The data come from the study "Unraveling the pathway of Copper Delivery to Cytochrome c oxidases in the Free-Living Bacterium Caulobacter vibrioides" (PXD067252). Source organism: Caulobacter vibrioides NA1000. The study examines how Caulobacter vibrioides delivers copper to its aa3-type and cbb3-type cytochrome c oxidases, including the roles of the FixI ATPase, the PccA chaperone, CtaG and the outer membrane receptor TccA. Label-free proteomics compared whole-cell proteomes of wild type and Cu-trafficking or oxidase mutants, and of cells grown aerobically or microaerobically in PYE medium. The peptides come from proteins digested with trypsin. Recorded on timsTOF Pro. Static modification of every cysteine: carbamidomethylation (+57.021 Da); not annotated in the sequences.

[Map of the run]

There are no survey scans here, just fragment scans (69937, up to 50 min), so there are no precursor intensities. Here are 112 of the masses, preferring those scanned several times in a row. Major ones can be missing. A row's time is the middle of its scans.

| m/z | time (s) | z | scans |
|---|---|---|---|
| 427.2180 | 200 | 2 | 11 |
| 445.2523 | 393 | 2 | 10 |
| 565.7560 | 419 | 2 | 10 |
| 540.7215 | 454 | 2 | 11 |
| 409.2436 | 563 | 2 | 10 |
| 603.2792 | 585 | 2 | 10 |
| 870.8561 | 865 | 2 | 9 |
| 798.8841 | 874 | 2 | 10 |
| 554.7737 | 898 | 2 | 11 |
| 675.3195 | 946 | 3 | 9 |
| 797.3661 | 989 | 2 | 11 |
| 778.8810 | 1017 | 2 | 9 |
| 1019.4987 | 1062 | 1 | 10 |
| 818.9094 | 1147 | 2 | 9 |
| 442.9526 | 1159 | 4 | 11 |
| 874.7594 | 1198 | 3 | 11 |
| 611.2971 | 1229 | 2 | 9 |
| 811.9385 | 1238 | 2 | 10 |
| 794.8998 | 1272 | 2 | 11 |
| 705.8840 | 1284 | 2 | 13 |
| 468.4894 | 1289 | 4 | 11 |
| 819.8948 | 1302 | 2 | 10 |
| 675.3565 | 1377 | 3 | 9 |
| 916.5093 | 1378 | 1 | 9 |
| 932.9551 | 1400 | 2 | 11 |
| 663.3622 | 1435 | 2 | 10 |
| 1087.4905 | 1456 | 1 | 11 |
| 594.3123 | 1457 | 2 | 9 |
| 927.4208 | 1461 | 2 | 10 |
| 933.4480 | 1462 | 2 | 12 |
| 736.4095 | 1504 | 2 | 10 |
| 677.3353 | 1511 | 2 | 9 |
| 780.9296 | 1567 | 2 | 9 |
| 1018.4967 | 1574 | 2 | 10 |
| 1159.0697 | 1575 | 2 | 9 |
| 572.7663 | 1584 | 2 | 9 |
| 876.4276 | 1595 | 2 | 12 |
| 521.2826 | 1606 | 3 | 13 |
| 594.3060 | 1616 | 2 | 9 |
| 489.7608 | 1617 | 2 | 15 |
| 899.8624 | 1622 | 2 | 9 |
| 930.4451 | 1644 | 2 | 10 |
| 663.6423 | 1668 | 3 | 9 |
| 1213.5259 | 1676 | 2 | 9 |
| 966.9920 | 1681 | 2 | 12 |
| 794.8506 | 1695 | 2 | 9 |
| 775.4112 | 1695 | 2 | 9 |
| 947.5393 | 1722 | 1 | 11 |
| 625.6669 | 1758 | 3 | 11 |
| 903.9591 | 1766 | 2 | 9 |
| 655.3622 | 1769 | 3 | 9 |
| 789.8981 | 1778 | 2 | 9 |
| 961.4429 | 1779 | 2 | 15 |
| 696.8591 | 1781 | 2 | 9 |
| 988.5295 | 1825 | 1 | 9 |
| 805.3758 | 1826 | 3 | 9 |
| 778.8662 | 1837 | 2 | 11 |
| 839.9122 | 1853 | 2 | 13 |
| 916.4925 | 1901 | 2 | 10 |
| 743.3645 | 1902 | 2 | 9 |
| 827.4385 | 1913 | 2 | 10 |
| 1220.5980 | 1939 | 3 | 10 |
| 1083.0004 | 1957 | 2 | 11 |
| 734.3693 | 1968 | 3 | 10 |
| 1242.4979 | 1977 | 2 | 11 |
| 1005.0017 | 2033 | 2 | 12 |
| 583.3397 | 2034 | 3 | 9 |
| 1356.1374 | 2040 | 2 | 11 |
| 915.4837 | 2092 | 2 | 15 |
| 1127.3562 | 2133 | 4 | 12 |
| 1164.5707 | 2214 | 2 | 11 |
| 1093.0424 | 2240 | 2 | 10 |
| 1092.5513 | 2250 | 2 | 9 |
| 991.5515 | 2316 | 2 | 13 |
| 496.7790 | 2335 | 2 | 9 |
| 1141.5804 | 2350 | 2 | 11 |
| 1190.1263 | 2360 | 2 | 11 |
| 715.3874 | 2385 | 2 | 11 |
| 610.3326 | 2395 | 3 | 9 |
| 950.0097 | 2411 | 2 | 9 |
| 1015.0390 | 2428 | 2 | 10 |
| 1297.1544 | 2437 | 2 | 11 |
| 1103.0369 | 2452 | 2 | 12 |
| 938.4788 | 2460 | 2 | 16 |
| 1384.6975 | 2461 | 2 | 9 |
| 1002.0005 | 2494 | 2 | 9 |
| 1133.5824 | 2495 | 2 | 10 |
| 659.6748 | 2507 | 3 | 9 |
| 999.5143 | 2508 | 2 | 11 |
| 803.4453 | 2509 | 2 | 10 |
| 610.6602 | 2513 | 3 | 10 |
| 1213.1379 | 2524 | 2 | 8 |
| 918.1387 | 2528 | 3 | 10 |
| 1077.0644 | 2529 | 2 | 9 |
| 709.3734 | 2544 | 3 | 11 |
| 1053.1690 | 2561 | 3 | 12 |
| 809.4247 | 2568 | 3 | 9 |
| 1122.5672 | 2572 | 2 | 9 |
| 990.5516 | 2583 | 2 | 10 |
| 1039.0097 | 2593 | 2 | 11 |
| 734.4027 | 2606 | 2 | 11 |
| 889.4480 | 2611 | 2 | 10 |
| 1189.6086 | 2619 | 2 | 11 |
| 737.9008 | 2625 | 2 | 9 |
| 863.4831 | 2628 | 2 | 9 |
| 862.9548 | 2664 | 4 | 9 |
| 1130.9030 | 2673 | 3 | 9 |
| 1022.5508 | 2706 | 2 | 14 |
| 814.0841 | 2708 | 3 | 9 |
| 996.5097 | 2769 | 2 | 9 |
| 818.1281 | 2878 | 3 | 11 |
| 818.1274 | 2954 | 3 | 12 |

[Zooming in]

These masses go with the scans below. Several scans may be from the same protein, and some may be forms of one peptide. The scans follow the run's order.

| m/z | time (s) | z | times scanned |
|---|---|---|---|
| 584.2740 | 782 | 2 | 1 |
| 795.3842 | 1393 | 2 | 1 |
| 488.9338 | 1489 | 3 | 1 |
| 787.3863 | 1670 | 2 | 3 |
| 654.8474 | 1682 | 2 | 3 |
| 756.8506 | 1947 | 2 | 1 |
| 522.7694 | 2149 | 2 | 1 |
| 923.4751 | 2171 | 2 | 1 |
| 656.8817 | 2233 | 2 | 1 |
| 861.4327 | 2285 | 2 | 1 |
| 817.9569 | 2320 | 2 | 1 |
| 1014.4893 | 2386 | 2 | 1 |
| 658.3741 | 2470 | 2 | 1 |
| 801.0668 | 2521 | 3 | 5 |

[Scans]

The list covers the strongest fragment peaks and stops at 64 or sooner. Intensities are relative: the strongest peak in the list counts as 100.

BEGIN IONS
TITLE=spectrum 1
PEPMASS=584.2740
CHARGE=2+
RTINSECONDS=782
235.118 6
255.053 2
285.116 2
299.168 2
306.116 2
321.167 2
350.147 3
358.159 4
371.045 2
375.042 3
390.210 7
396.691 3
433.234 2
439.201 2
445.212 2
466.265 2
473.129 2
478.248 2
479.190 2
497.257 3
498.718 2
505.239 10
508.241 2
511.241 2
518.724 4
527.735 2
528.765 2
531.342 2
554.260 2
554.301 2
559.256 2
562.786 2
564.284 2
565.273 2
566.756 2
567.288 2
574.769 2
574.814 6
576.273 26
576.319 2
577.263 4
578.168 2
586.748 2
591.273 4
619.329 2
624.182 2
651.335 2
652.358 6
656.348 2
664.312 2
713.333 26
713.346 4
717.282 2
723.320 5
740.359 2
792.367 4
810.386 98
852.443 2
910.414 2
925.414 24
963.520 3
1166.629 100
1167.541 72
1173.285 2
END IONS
Peak identities: 390.21 y4+; 505.24 y5+ +D; 576.27 y6+ +A; 713.33 y7+ +H; 810.39 y8+ +P; 925.41 y9+ +D; 527.74 y10++ +E; 358.16 b3+ +IED; 396.69 y8-H2O++; 518.72 y10-H2O++; 1167.54 prec+; 235.12 int(PH); 350.15 int(DPH); 479.19 int(EDPH)
Proposed sequence: IEDPHADGSAR
Reliability: 0.99
Other contenders: none

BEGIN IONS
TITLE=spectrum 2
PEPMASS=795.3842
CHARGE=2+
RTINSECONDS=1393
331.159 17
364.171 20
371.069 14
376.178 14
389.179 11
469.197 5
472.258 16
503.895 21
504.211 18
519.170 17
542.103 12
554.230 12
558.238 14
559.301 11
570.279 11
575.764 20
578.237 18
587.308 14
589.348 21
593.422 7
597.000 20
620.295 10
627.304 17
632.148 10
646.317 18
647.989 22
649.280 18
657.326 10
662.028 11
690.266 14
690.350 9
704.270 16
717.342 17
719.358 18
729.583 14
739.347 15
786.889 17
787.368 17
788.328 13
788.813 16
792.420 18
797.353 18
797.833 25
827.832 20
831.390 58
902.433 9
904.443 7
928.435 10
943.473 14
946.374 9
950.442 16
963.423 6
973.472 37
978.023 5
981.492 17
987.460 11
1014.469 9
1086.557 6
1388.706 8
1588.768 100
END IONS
Peak identities: 657.33 y7+; 831.39 y9+ +SS; 902.43 y10+ +A; 973.47 y11+ +A; 1086.56 y12+ +L; 504.21 b5+; 364.17 y8-NH3++
Proposed sequence: LM(+15.99)GGELAASSAPEGGAR
Reliability: 0.90
Other contenders: none

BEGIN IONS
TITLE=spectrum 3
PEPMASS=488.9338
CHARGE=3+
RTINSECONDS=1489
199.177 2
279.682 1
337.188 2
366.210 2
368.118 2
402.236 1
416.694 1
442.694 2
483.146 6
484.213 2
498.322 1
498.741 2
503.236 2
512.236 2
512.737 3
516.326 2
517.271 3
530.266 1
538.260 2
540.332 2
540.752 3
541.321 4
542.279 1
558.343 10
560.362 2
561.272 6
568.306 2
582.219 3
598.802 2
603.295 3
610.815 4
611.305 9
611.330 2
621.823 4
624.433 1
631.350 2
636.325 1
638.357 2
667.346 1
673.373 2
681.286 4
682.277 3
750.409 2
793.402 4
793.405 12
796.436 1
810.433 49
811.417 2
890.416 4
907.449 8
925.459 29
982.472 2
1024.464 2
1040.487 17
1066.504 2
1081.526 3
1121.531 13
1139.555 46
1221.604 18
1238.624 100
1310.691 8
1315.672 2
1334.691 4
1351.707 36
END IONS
Peak identities: 558.34 y4+; 673.37 y5+ +D; 337.19 y5++; 810.43 y6+ +H; 925.46 y7+ +D; 1040.49 y8+ +D; 1139.56 y9+ +V; 1238.62 y10+ +V; 1351.71 y11+ +L; 907.45 b8+; 540.33 y4-H2O+; 541.32 y4-NH3+; 793.41 y6-NH3+; 512.24 y8-NH3++; 561.27 y9-H2O++; 1221.60 y10-NH3+; 610.82 y10-H2O++; 611.31 y10-NH3++; 1334.69 y11-NH3+; 667.35 y11-H2O++; 368.12 int(DDH); 483.15 int(DDHD)
Proposed sequence: ILVVDDHDINRR
Reliability: 0.99
Other contenders: none

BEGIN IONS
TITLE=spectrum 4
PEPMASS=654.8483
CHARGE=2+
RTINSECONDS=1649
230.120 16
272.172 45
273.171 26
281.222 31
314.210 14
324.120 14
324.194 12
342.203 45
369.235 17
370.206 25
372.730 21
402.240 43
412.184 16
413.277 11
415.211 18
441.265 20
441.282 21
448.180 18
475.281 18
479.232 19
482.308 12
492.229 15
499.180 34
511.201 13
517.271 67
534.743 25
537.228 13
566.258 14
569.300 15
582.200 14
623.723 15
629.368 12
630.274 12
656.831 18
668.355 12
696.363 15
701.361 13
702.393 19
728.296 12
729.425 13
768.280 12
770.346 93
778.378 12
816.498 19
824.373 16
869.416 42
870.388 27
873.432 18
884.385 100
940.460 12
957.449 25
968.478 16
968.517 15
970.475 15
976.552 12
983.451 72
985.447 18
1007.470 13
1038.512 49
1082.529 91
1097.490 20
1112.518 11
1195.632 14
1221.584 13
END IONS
Against scan 3, this peptide measures about 156.10 Da lighter. Moved by the same mass: scan 3's y4+ to 402.24 (y3+ here), y5+ to 517.27 (y4+ here), y8+ to 884.39 (y7+ here), y9+ to 983.45 (y8+ here), y10+ to 1082.53 (y9+ here).
Peak identities: 402.24 y3+ +INR; 517.27 y4+ +D; 884.39 y7+ +DDH; 983.45 y8+ +V; 492.23 y8++; 1082.53 y9+ +V
Proposed sequence: ILVVDDHDINR
Reliability: 0.99
Other contenders: none

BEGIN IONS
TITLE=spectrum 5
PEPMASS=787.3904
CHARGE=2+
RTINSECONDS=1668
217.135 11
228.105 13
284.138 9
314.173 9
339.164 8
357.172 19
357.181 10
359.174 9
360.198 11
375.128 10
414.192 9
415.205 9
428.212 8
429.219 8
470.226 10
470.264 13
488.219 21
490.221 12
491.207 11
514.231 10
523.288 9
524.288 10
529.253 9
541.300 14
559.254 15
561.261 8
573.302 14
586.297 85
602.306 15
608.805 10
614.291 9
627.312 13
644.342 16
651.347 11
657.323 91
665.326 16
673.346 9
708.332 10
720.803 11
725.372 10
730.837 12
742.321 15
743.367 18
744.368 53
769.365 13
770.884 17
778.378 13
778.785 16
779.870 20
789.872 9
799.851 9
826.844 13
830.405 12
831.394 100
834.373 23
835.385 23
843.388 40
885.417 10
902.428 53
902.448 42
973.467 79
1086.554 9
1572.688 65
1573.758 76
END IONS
Relative to scan 2, the neutral mass is about 15.99 Da lighter. The peaks in common include that scan's y7+, y9+, y10+, y11+ and y12+. Moved by the same mass: that scan's b5+ to 488.22.
Peak identities: 360.20 y4+; 586.30 y6+ +PE; 657.32 y7+ +A; 744.37 y8+ +S; 831.39 y9+ +S; 902.43 y10+ +A; 973.47 y11+ +A; 1086.55 y12+ +L; 665.33 y15++ +GGE; 730.84 y16++ +M; 359.17 b4+; 488.22 b5+ +E; 743.37 b8+ +LAA; 830.41 b9+ +S; 885.42 y10-NH3+; 284.14 b3-H2O+; 725.37 b8-H2O+; 217.14 a2+; 778.38 prec-H2O++; 1573.76 prec+; 314.17 int(ELA)
Proposed sequence: LMGGELAASSAPEGGAR
Reliability: 0.90
Other contenders: none

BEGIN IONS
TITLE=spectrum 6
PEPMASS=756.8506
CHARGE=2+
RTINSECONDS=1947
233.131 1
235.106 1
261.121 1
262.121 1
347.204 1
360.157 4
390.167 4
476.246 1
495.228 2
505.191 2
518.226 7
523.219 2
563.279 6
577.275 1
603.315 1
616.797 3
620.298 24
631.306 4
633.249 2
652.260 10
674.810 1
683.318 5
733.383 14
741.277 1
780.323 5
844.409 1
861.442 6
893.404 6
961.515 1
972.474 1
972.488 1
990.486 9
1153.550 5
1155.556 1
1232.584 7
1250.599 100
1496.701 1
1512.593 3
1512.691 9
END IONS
Peak identities: 347.20 y3+ +TAR; 476.25 y4+ +E; 563.28 y5+ +S; 620.30 y6+ +G; 733.38 y7+ +L; 861.44 y8+ +Q; 990.49 y9+ +E; 1153.55 y10+ +Y; 577.28 y10++; 1250.60 y11+ +P; 683.32 y12++ +D; 360.16 b3+ +FDP; 523.22 b4+ +Y; 652.26 b5+ +E; 780.32 b6+ +Q; 893.40 b7+ +L; 844.41 y8-NH3+; 972.47 y9-H2O+; 1232.58 y11-H2O+; 616.80 y11-H2O++; 674.81 y12-NH3++; 235.11 a2+; 495.23 a4+; 1512.69 prec+; 233.13 int(PY-CO); 261.12 int(PY); 390.17 int(PYE); 505.19 int(DPYE); 518.23 int(PYEQ); 631.31 int(PYEQL)
Proposed sequence: FDPYEQLGSETAR
Reliability: 0.99
Other contenders: none

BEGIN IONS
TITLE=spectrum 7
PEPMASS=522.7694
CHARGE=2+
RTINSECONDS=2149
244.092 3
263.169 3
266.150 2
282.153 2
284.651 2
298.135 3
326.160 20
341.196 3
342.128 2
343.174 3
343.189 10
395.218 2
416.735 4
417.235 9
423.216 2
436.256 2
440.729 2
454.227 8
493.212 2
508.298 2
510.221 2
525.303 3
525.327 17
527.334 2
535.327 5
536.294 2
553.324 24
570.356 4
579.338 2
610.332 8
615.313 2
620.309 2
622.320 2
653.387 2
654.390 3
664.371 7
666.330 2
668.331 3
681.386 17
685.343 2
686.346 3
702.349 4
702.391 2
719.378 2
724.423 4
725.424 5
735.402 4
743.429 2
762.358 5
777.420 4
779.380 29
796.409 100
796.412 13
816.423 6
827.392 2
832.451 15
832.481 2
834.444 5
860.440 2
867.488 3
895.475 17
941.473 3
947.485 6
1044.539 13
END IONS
Peak identities: 436.26 y4+; 535.33 y5+ +V; 664.37 y6+ +E; 735.40 y7+ +A; 832.45 y8+ +P; 416.74 y8++; 947.49 y9+ +D; 510.22 b5+; 827.39 b8+ +VAF; 1044.54 prec+
Proposed sequence: PDPAEVAFAK
Reliability: 0.90
Other contenders: none

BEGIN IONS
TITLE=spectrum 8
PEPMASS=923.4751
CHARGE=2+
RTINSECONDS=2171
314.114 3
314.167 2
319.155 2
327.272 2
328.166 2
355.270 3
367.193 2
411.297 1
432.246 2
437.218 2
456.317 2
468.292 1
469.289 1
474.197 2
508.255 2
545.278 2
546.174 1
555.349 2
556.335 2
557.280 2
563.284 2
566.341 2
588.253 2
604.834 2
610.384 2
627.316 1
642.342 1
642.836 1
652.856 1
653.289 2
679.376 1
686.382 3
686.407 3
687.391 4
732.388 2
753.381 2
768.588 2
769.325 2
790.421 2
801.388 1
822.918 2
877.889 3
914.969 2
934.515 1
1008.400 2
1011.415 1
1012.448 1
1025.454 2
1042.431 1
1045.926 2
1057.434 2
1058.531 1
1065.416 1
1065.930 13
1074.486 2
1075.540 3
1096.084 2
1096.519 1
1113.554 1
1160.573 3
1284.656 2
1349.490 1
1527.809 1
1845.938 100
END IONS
Peak identities: 319.16 y3+ +DGK; 432.25 y4+ +I; 563.28 y5+ +M; 790.42 y8+ +GVA; 1160.57 y12+; 355.27 b3+ +KIL; 555.35 b5+ +EA; 686.38 b6+ +M; 1113.55 b11+; 557.28 b11++; 642.34 b13++ +VA; 1527.81 b15+ +MI; 545.28 y5-H2O+; 1096.52 b11-NH3+; 327.27 a3+; 914.97 prec-NH3++; 1845.94 prec+
Proposed sequence: KILEAMPDGTGVAMIDGK
Reliability: 0.90
Other contenders: none

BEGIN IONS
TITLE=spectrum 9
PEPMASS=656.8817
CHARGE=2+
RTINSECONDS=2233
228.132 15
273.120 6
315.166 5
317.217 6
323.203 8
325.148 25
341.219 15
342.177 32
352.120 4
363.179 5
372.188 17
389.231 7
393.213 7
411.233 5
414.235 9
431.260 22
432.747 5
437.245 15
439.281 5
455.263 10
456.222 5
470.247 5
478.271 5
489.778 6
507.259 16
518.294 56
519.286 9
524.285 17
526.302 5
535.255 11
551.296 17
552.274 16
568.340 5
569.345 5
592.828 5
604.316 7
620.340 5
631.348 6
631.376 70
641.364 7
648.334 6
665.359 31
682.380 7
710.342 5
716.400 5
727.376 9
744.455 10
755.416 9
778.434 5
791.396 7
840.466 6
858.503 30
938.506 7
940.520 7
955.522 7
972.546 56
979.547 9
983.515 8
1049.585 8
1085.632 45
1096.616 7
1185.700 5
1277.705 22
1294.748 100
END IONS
Peak identities: 317.22 y3+ +AVK; 431.26 y4+ +N; 518.29 y5+ +S; 631.38 y6+ +I; 744.46 y7+ +L; 858.50 y8+ +N; 972.55 y9+ +N; 1085.63 y10+ +L; 228.13 b2+ +QV; 341.22 b3+ +L; 455.26 b4+ +N; 682.38 b6+ +NL; 414.24 y4-NH3+; 955.52 y9-NH3+; 478.27 y9-NH3++; 323.20 b3-H2O+; 437.25 b4-H2O+; 551.30 b5-H2O+; 552.27 b5-NH3+; 665.36 b6-NH3+; 778.43 b7-NH3+; 1049.59 b10-H2O+; 273.12 int(SNA); 315.17 int(ISN); 342.18 int(LNN); 372.19 int(SNAV)
Proposed sequence: QVLNNLISNAVK
Reliability: 0.99
Other contenders: none

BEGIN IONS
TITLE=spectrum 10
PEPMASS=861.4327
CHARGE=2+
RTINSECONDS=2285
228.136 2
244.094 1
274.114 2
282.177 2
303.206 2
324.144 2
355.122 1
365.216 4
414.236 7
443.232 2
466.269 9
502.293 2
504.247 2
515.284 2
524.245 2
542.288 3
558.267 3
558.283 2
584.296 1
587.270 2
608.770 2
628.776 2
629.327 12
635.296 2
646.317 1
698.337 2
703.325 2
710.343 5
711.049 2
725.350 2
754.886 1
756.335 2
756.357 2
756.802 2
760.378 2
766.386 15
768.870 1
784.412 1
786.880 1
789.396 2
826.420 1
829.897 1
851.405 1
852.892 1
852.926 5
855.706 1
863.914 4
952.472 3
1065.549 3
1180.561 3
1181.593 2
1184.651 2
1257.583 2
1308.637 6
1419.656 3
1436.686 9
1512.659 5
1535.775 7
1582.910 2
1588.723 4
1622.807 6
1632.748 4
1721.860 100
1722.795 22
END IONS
Peak identities: 365.22 y3+ +FAK; 466.27 y4+ +T; 629.33 y5+ +Y; 766.39 y6+ +H; 952.47 y7+ +W; 1065.55 y8+ +L; 1180.56 y9+ +D; 1308.64 y10+ +Q; 1436.69 y11+ +Q; 1535.78 y12+ +V; 1622.81 y13+ +S; 414.24 b4+; 542.29 b5+ +Q; 646.32 y10-NH3++; 1419.66 y11-NH3+; 710.34 y11-NH3++; 852.93 prec-NH3++; 1721.86 prec+
Proposed sequence: VSVQQDLWHYTFAK
Reliability: 0.99
Other contenders: none

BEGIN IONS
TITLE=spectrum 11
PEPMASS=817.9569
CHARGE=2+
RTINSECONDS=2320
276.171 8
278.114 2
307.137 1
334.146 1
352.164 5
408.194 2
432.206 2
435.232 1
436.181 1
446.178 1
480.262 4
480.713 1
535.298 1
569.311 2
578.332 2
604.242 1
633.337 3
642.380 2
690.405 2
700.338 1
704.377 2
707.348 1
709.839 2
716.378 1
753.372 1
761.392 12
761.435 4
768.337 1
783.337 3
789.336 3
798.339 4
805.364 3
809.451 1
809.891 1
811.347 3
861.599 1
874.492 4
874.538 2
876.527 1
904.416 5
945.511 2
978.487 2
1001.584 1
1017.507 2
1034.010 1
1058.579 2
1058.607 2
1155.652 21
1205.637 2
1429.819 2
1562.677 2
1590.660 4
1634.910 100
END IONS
Peak identities: 435.23 y3+ +PYR; 633.34 y5+ +PT; 704.38 y6+ +A; 761.39 y7+ +G; 874.49 y8+ +I; 945.51 y9+ +A; 1058.61 y10+ +L; 1155.65 y11+ +P; 578.33 y11++; 642.38 y12++ +K; 352.16 b3+ +GFF; 480.26 b4+ +K; 690.41 b6+ +PL; 761.44 b7+ +A; 809.45 prec-NH3++; 1634.91 prec+
Proposed sequence: GFFKPLAIGAPTPYR
Reliability: 0.99
Other contenders: none

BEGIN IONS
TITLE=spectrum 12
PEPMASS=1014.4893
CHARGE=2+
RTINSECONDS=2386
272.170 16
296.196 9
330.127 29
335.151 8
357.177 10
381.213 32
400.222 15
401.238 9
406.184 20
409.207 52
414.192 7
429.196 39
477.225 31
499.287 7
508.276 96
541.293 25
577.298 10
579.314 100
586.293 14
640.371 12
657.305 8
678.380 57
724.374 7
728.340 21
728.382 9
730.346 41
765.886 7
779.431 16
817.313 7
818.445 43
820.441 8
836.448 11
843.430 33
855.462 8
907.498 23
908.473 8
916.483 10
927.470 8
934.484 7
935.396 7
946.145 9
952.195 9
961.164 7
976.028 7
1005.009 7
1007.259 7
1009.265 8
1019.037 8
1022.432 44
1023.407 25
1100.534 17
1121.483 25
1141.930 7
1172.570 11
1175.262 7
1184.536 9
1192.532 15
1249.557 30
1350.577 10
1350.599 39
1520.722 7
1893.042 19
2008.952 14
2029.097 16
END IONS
Peak identities: 335.15 y2+ +CR; 406.18 y3+ +A; 477.23 y4+ +A; 935.40 y8+; 1022.43 y9+ +S; 1121.48 y10+ +V; 1192.53 y11+ +A; 1249.56 y12+ +G; 1350.60 y13+ +T; 1520.72 y15+ +AV; 409.21 b4+; 508.28 b5+ +V; 579.31 b6+ +A; 678.38 b7+ +V; 779.43 b8+ +T; 836.45 b9+ +G; 907.50 b10+ +A; 818.45 b9-H2O+; 381.21 a4+; 296.20 int(PVV)
Proposed sequence: (-17.03)-QTPVVAVTGAVSDDEVAACR
Reliability: 0.99
Other contenders: none

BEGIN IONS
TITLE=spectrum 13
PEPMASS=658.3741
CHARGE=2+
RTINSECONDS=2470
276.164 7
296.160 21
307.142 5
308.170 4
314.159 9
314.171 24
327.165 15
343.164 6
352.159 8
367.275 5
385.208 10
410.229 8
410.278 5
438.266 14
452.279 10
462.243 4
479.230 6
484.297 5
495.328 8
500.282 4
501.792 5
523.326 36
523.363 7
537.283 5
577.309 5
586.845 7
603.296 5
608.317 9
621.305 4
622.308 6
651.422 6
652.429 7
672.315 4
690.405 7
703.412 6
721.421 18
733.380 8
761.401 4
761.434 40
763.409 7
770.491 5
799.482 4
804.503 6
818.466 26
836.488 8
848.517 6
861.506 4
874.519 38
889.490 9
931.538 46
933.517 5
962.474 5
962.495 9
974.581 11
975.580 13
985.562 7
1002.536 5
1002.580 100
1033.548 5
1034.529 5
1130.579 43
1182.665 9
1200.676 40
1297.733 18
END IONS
Compared with scan 11, the neutral mass is about 319.17 Da lighter. The peaks in common include scan 11's b7+. Moved by the same mass: that scan's y5+ to 314.17 (y3+ here), y6+ to 385.21 (y4+ here), y11+ to 836.49 (y9+ here).
Peak identities: 314.17 y3+ +PTP; 385.21 y4+ +A; 836.49 y9+; 577.31 b5+; 761.43 b7+ +LA; 874.52 b8+ +I; 931.54 b9+ +G; 1002.58 b10+ +A; 501.79 b10++; 1200.68 b12+ +PT; 296.16 y3-H2O+; 721.42 y8-H2O+; 1182.67 b12-H2O+; 974.58 a10+; 327.17 int(GAPT); 410.28 int(KPLA); 523.33 int(PLAIGA); 975.58 a10+ 13C
Proposed sequence: GFFKPLAIGAPTP
Reliability: 0.99
Other contenders: none

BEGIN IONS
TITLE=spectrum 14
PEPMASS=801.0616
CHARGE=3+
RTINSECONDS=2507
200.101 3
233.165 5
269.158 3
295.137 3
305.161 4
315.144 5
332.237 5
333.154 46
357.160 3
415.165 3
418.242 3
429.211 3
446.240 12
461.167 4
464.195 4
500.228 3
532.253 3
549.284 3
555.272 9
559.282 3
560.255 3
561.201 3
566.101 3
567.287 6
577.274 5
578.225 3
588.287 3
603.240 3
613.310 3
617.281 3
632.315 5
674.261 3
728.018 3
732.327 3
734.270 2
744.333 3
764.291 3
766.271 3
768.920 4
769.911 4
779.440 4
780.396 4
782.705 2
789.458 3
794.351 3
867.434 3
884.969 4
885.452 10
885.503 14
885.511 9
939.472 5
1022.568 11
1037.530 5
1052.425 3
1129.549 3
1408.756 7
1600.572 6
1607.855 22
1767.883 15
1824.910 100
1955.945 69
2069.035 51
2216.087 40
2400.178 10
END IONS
Peak identities: 885.50 y8+; 1022.57 y9+ +H; 1408.76 y12+ +WSL; 768.92 y14++ +GA; 1607.86 y15+ +A; 1767.88 y16+ +C; 1824.91 y17+ +G; 1955.95 y18+ +M; 2069.04 y19+ +L; 2216.09 y20+ +F; 333.15 b3+ +NAF; 446.24 b4+ +L; 577.27 b5+ +M; 315.14 b3-H2O+; 429.21 b4-NH3+; 560.26 b5-NH3+; 617.28 b6-NH3+; 305.16 a3+; 418.24 a4+; 549.28 a5+
Proposed sequence: NAFLMGCAGAWSLHPSQIEIAK
Reliability: 0.90
Other contenders: none

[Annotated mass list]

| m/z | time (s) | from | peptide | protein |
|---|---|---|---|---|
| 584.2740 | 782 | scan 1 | IEDPHADGSAR | Citrate lyase beta subunit (A0A0H3CAR4) |
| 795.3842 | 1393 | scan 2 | LM(+15.99)GGELAASSAPEGGAR | histidine kinase (A0A0H3C7D7) |
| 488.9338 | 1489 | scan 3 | ILVVDDHDINRR | histidine kinase (A0A0H3C7D7) |
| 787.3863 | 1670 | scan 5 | LMGGELAASSAPEGGAR | histidine kinase (A0A0H3C7D7) |
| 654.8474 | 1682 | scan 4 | ILVVDDHDINR | histidine kinase (A0A0H3C7D7) |
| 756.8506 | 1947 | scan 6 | FDPYEQLGSETAR | histidine kinase (A0A0H3C7D7) |
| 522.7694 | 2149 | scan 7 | PDPAEVAFAK | Citrate lyase beta subunit (A0A0H3CAR4) |
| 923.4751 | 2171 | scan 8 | KILEAMPDGTGVAMIDGK | Citrate lyase beta subunit (A0A0H3CAR4) |
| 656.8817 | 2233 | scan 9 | QVLNNLISNAVK | histidine kinase (A0A0H3C7D7) |
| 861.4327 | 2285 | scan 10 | VSVQQDLWHYTFAK | Citrate lyase beta subunit (A0A0H3CAR4) |
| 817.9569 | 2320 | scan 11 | GFFKPLAIGAPTPYR | Citrate lyase beta subunit (A0A0H3CAR4) |
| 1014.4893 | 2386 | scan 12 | (-17.03)-QTPVVAVTGAVSDDEVAACR | histidine kinase (A0A0H3C7D7) |
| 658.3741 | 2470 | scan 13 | GFFKPLAIGAPTP | Citrate lyase beta subunit (A0A0H3CAR4) |
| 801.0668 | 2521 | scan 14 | NAFLMGCAGAWSLHPSQIEIAK | Citrate lyase beta subunit (A0A0H3CAR4) |

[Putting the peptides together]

- Scans 1, 7, 8, 10, 11, 13 and 14: 7 peptides of Citrate lyase beta subunit (CCNA_03094, A0A0H3CAR4). These scans cover residues 9-23, 210-234, 266-287 and 292-319 of its 352 residues.
- Scans 2, 3, 4, 5, 6, 9 and 12: 6 peptides of histidine kinase (CCNA_01777, A0A0H3C7D7). These scans cover residues 314-325, 366-378, 396-412, 447-458 and 518-537 of its 560 residues.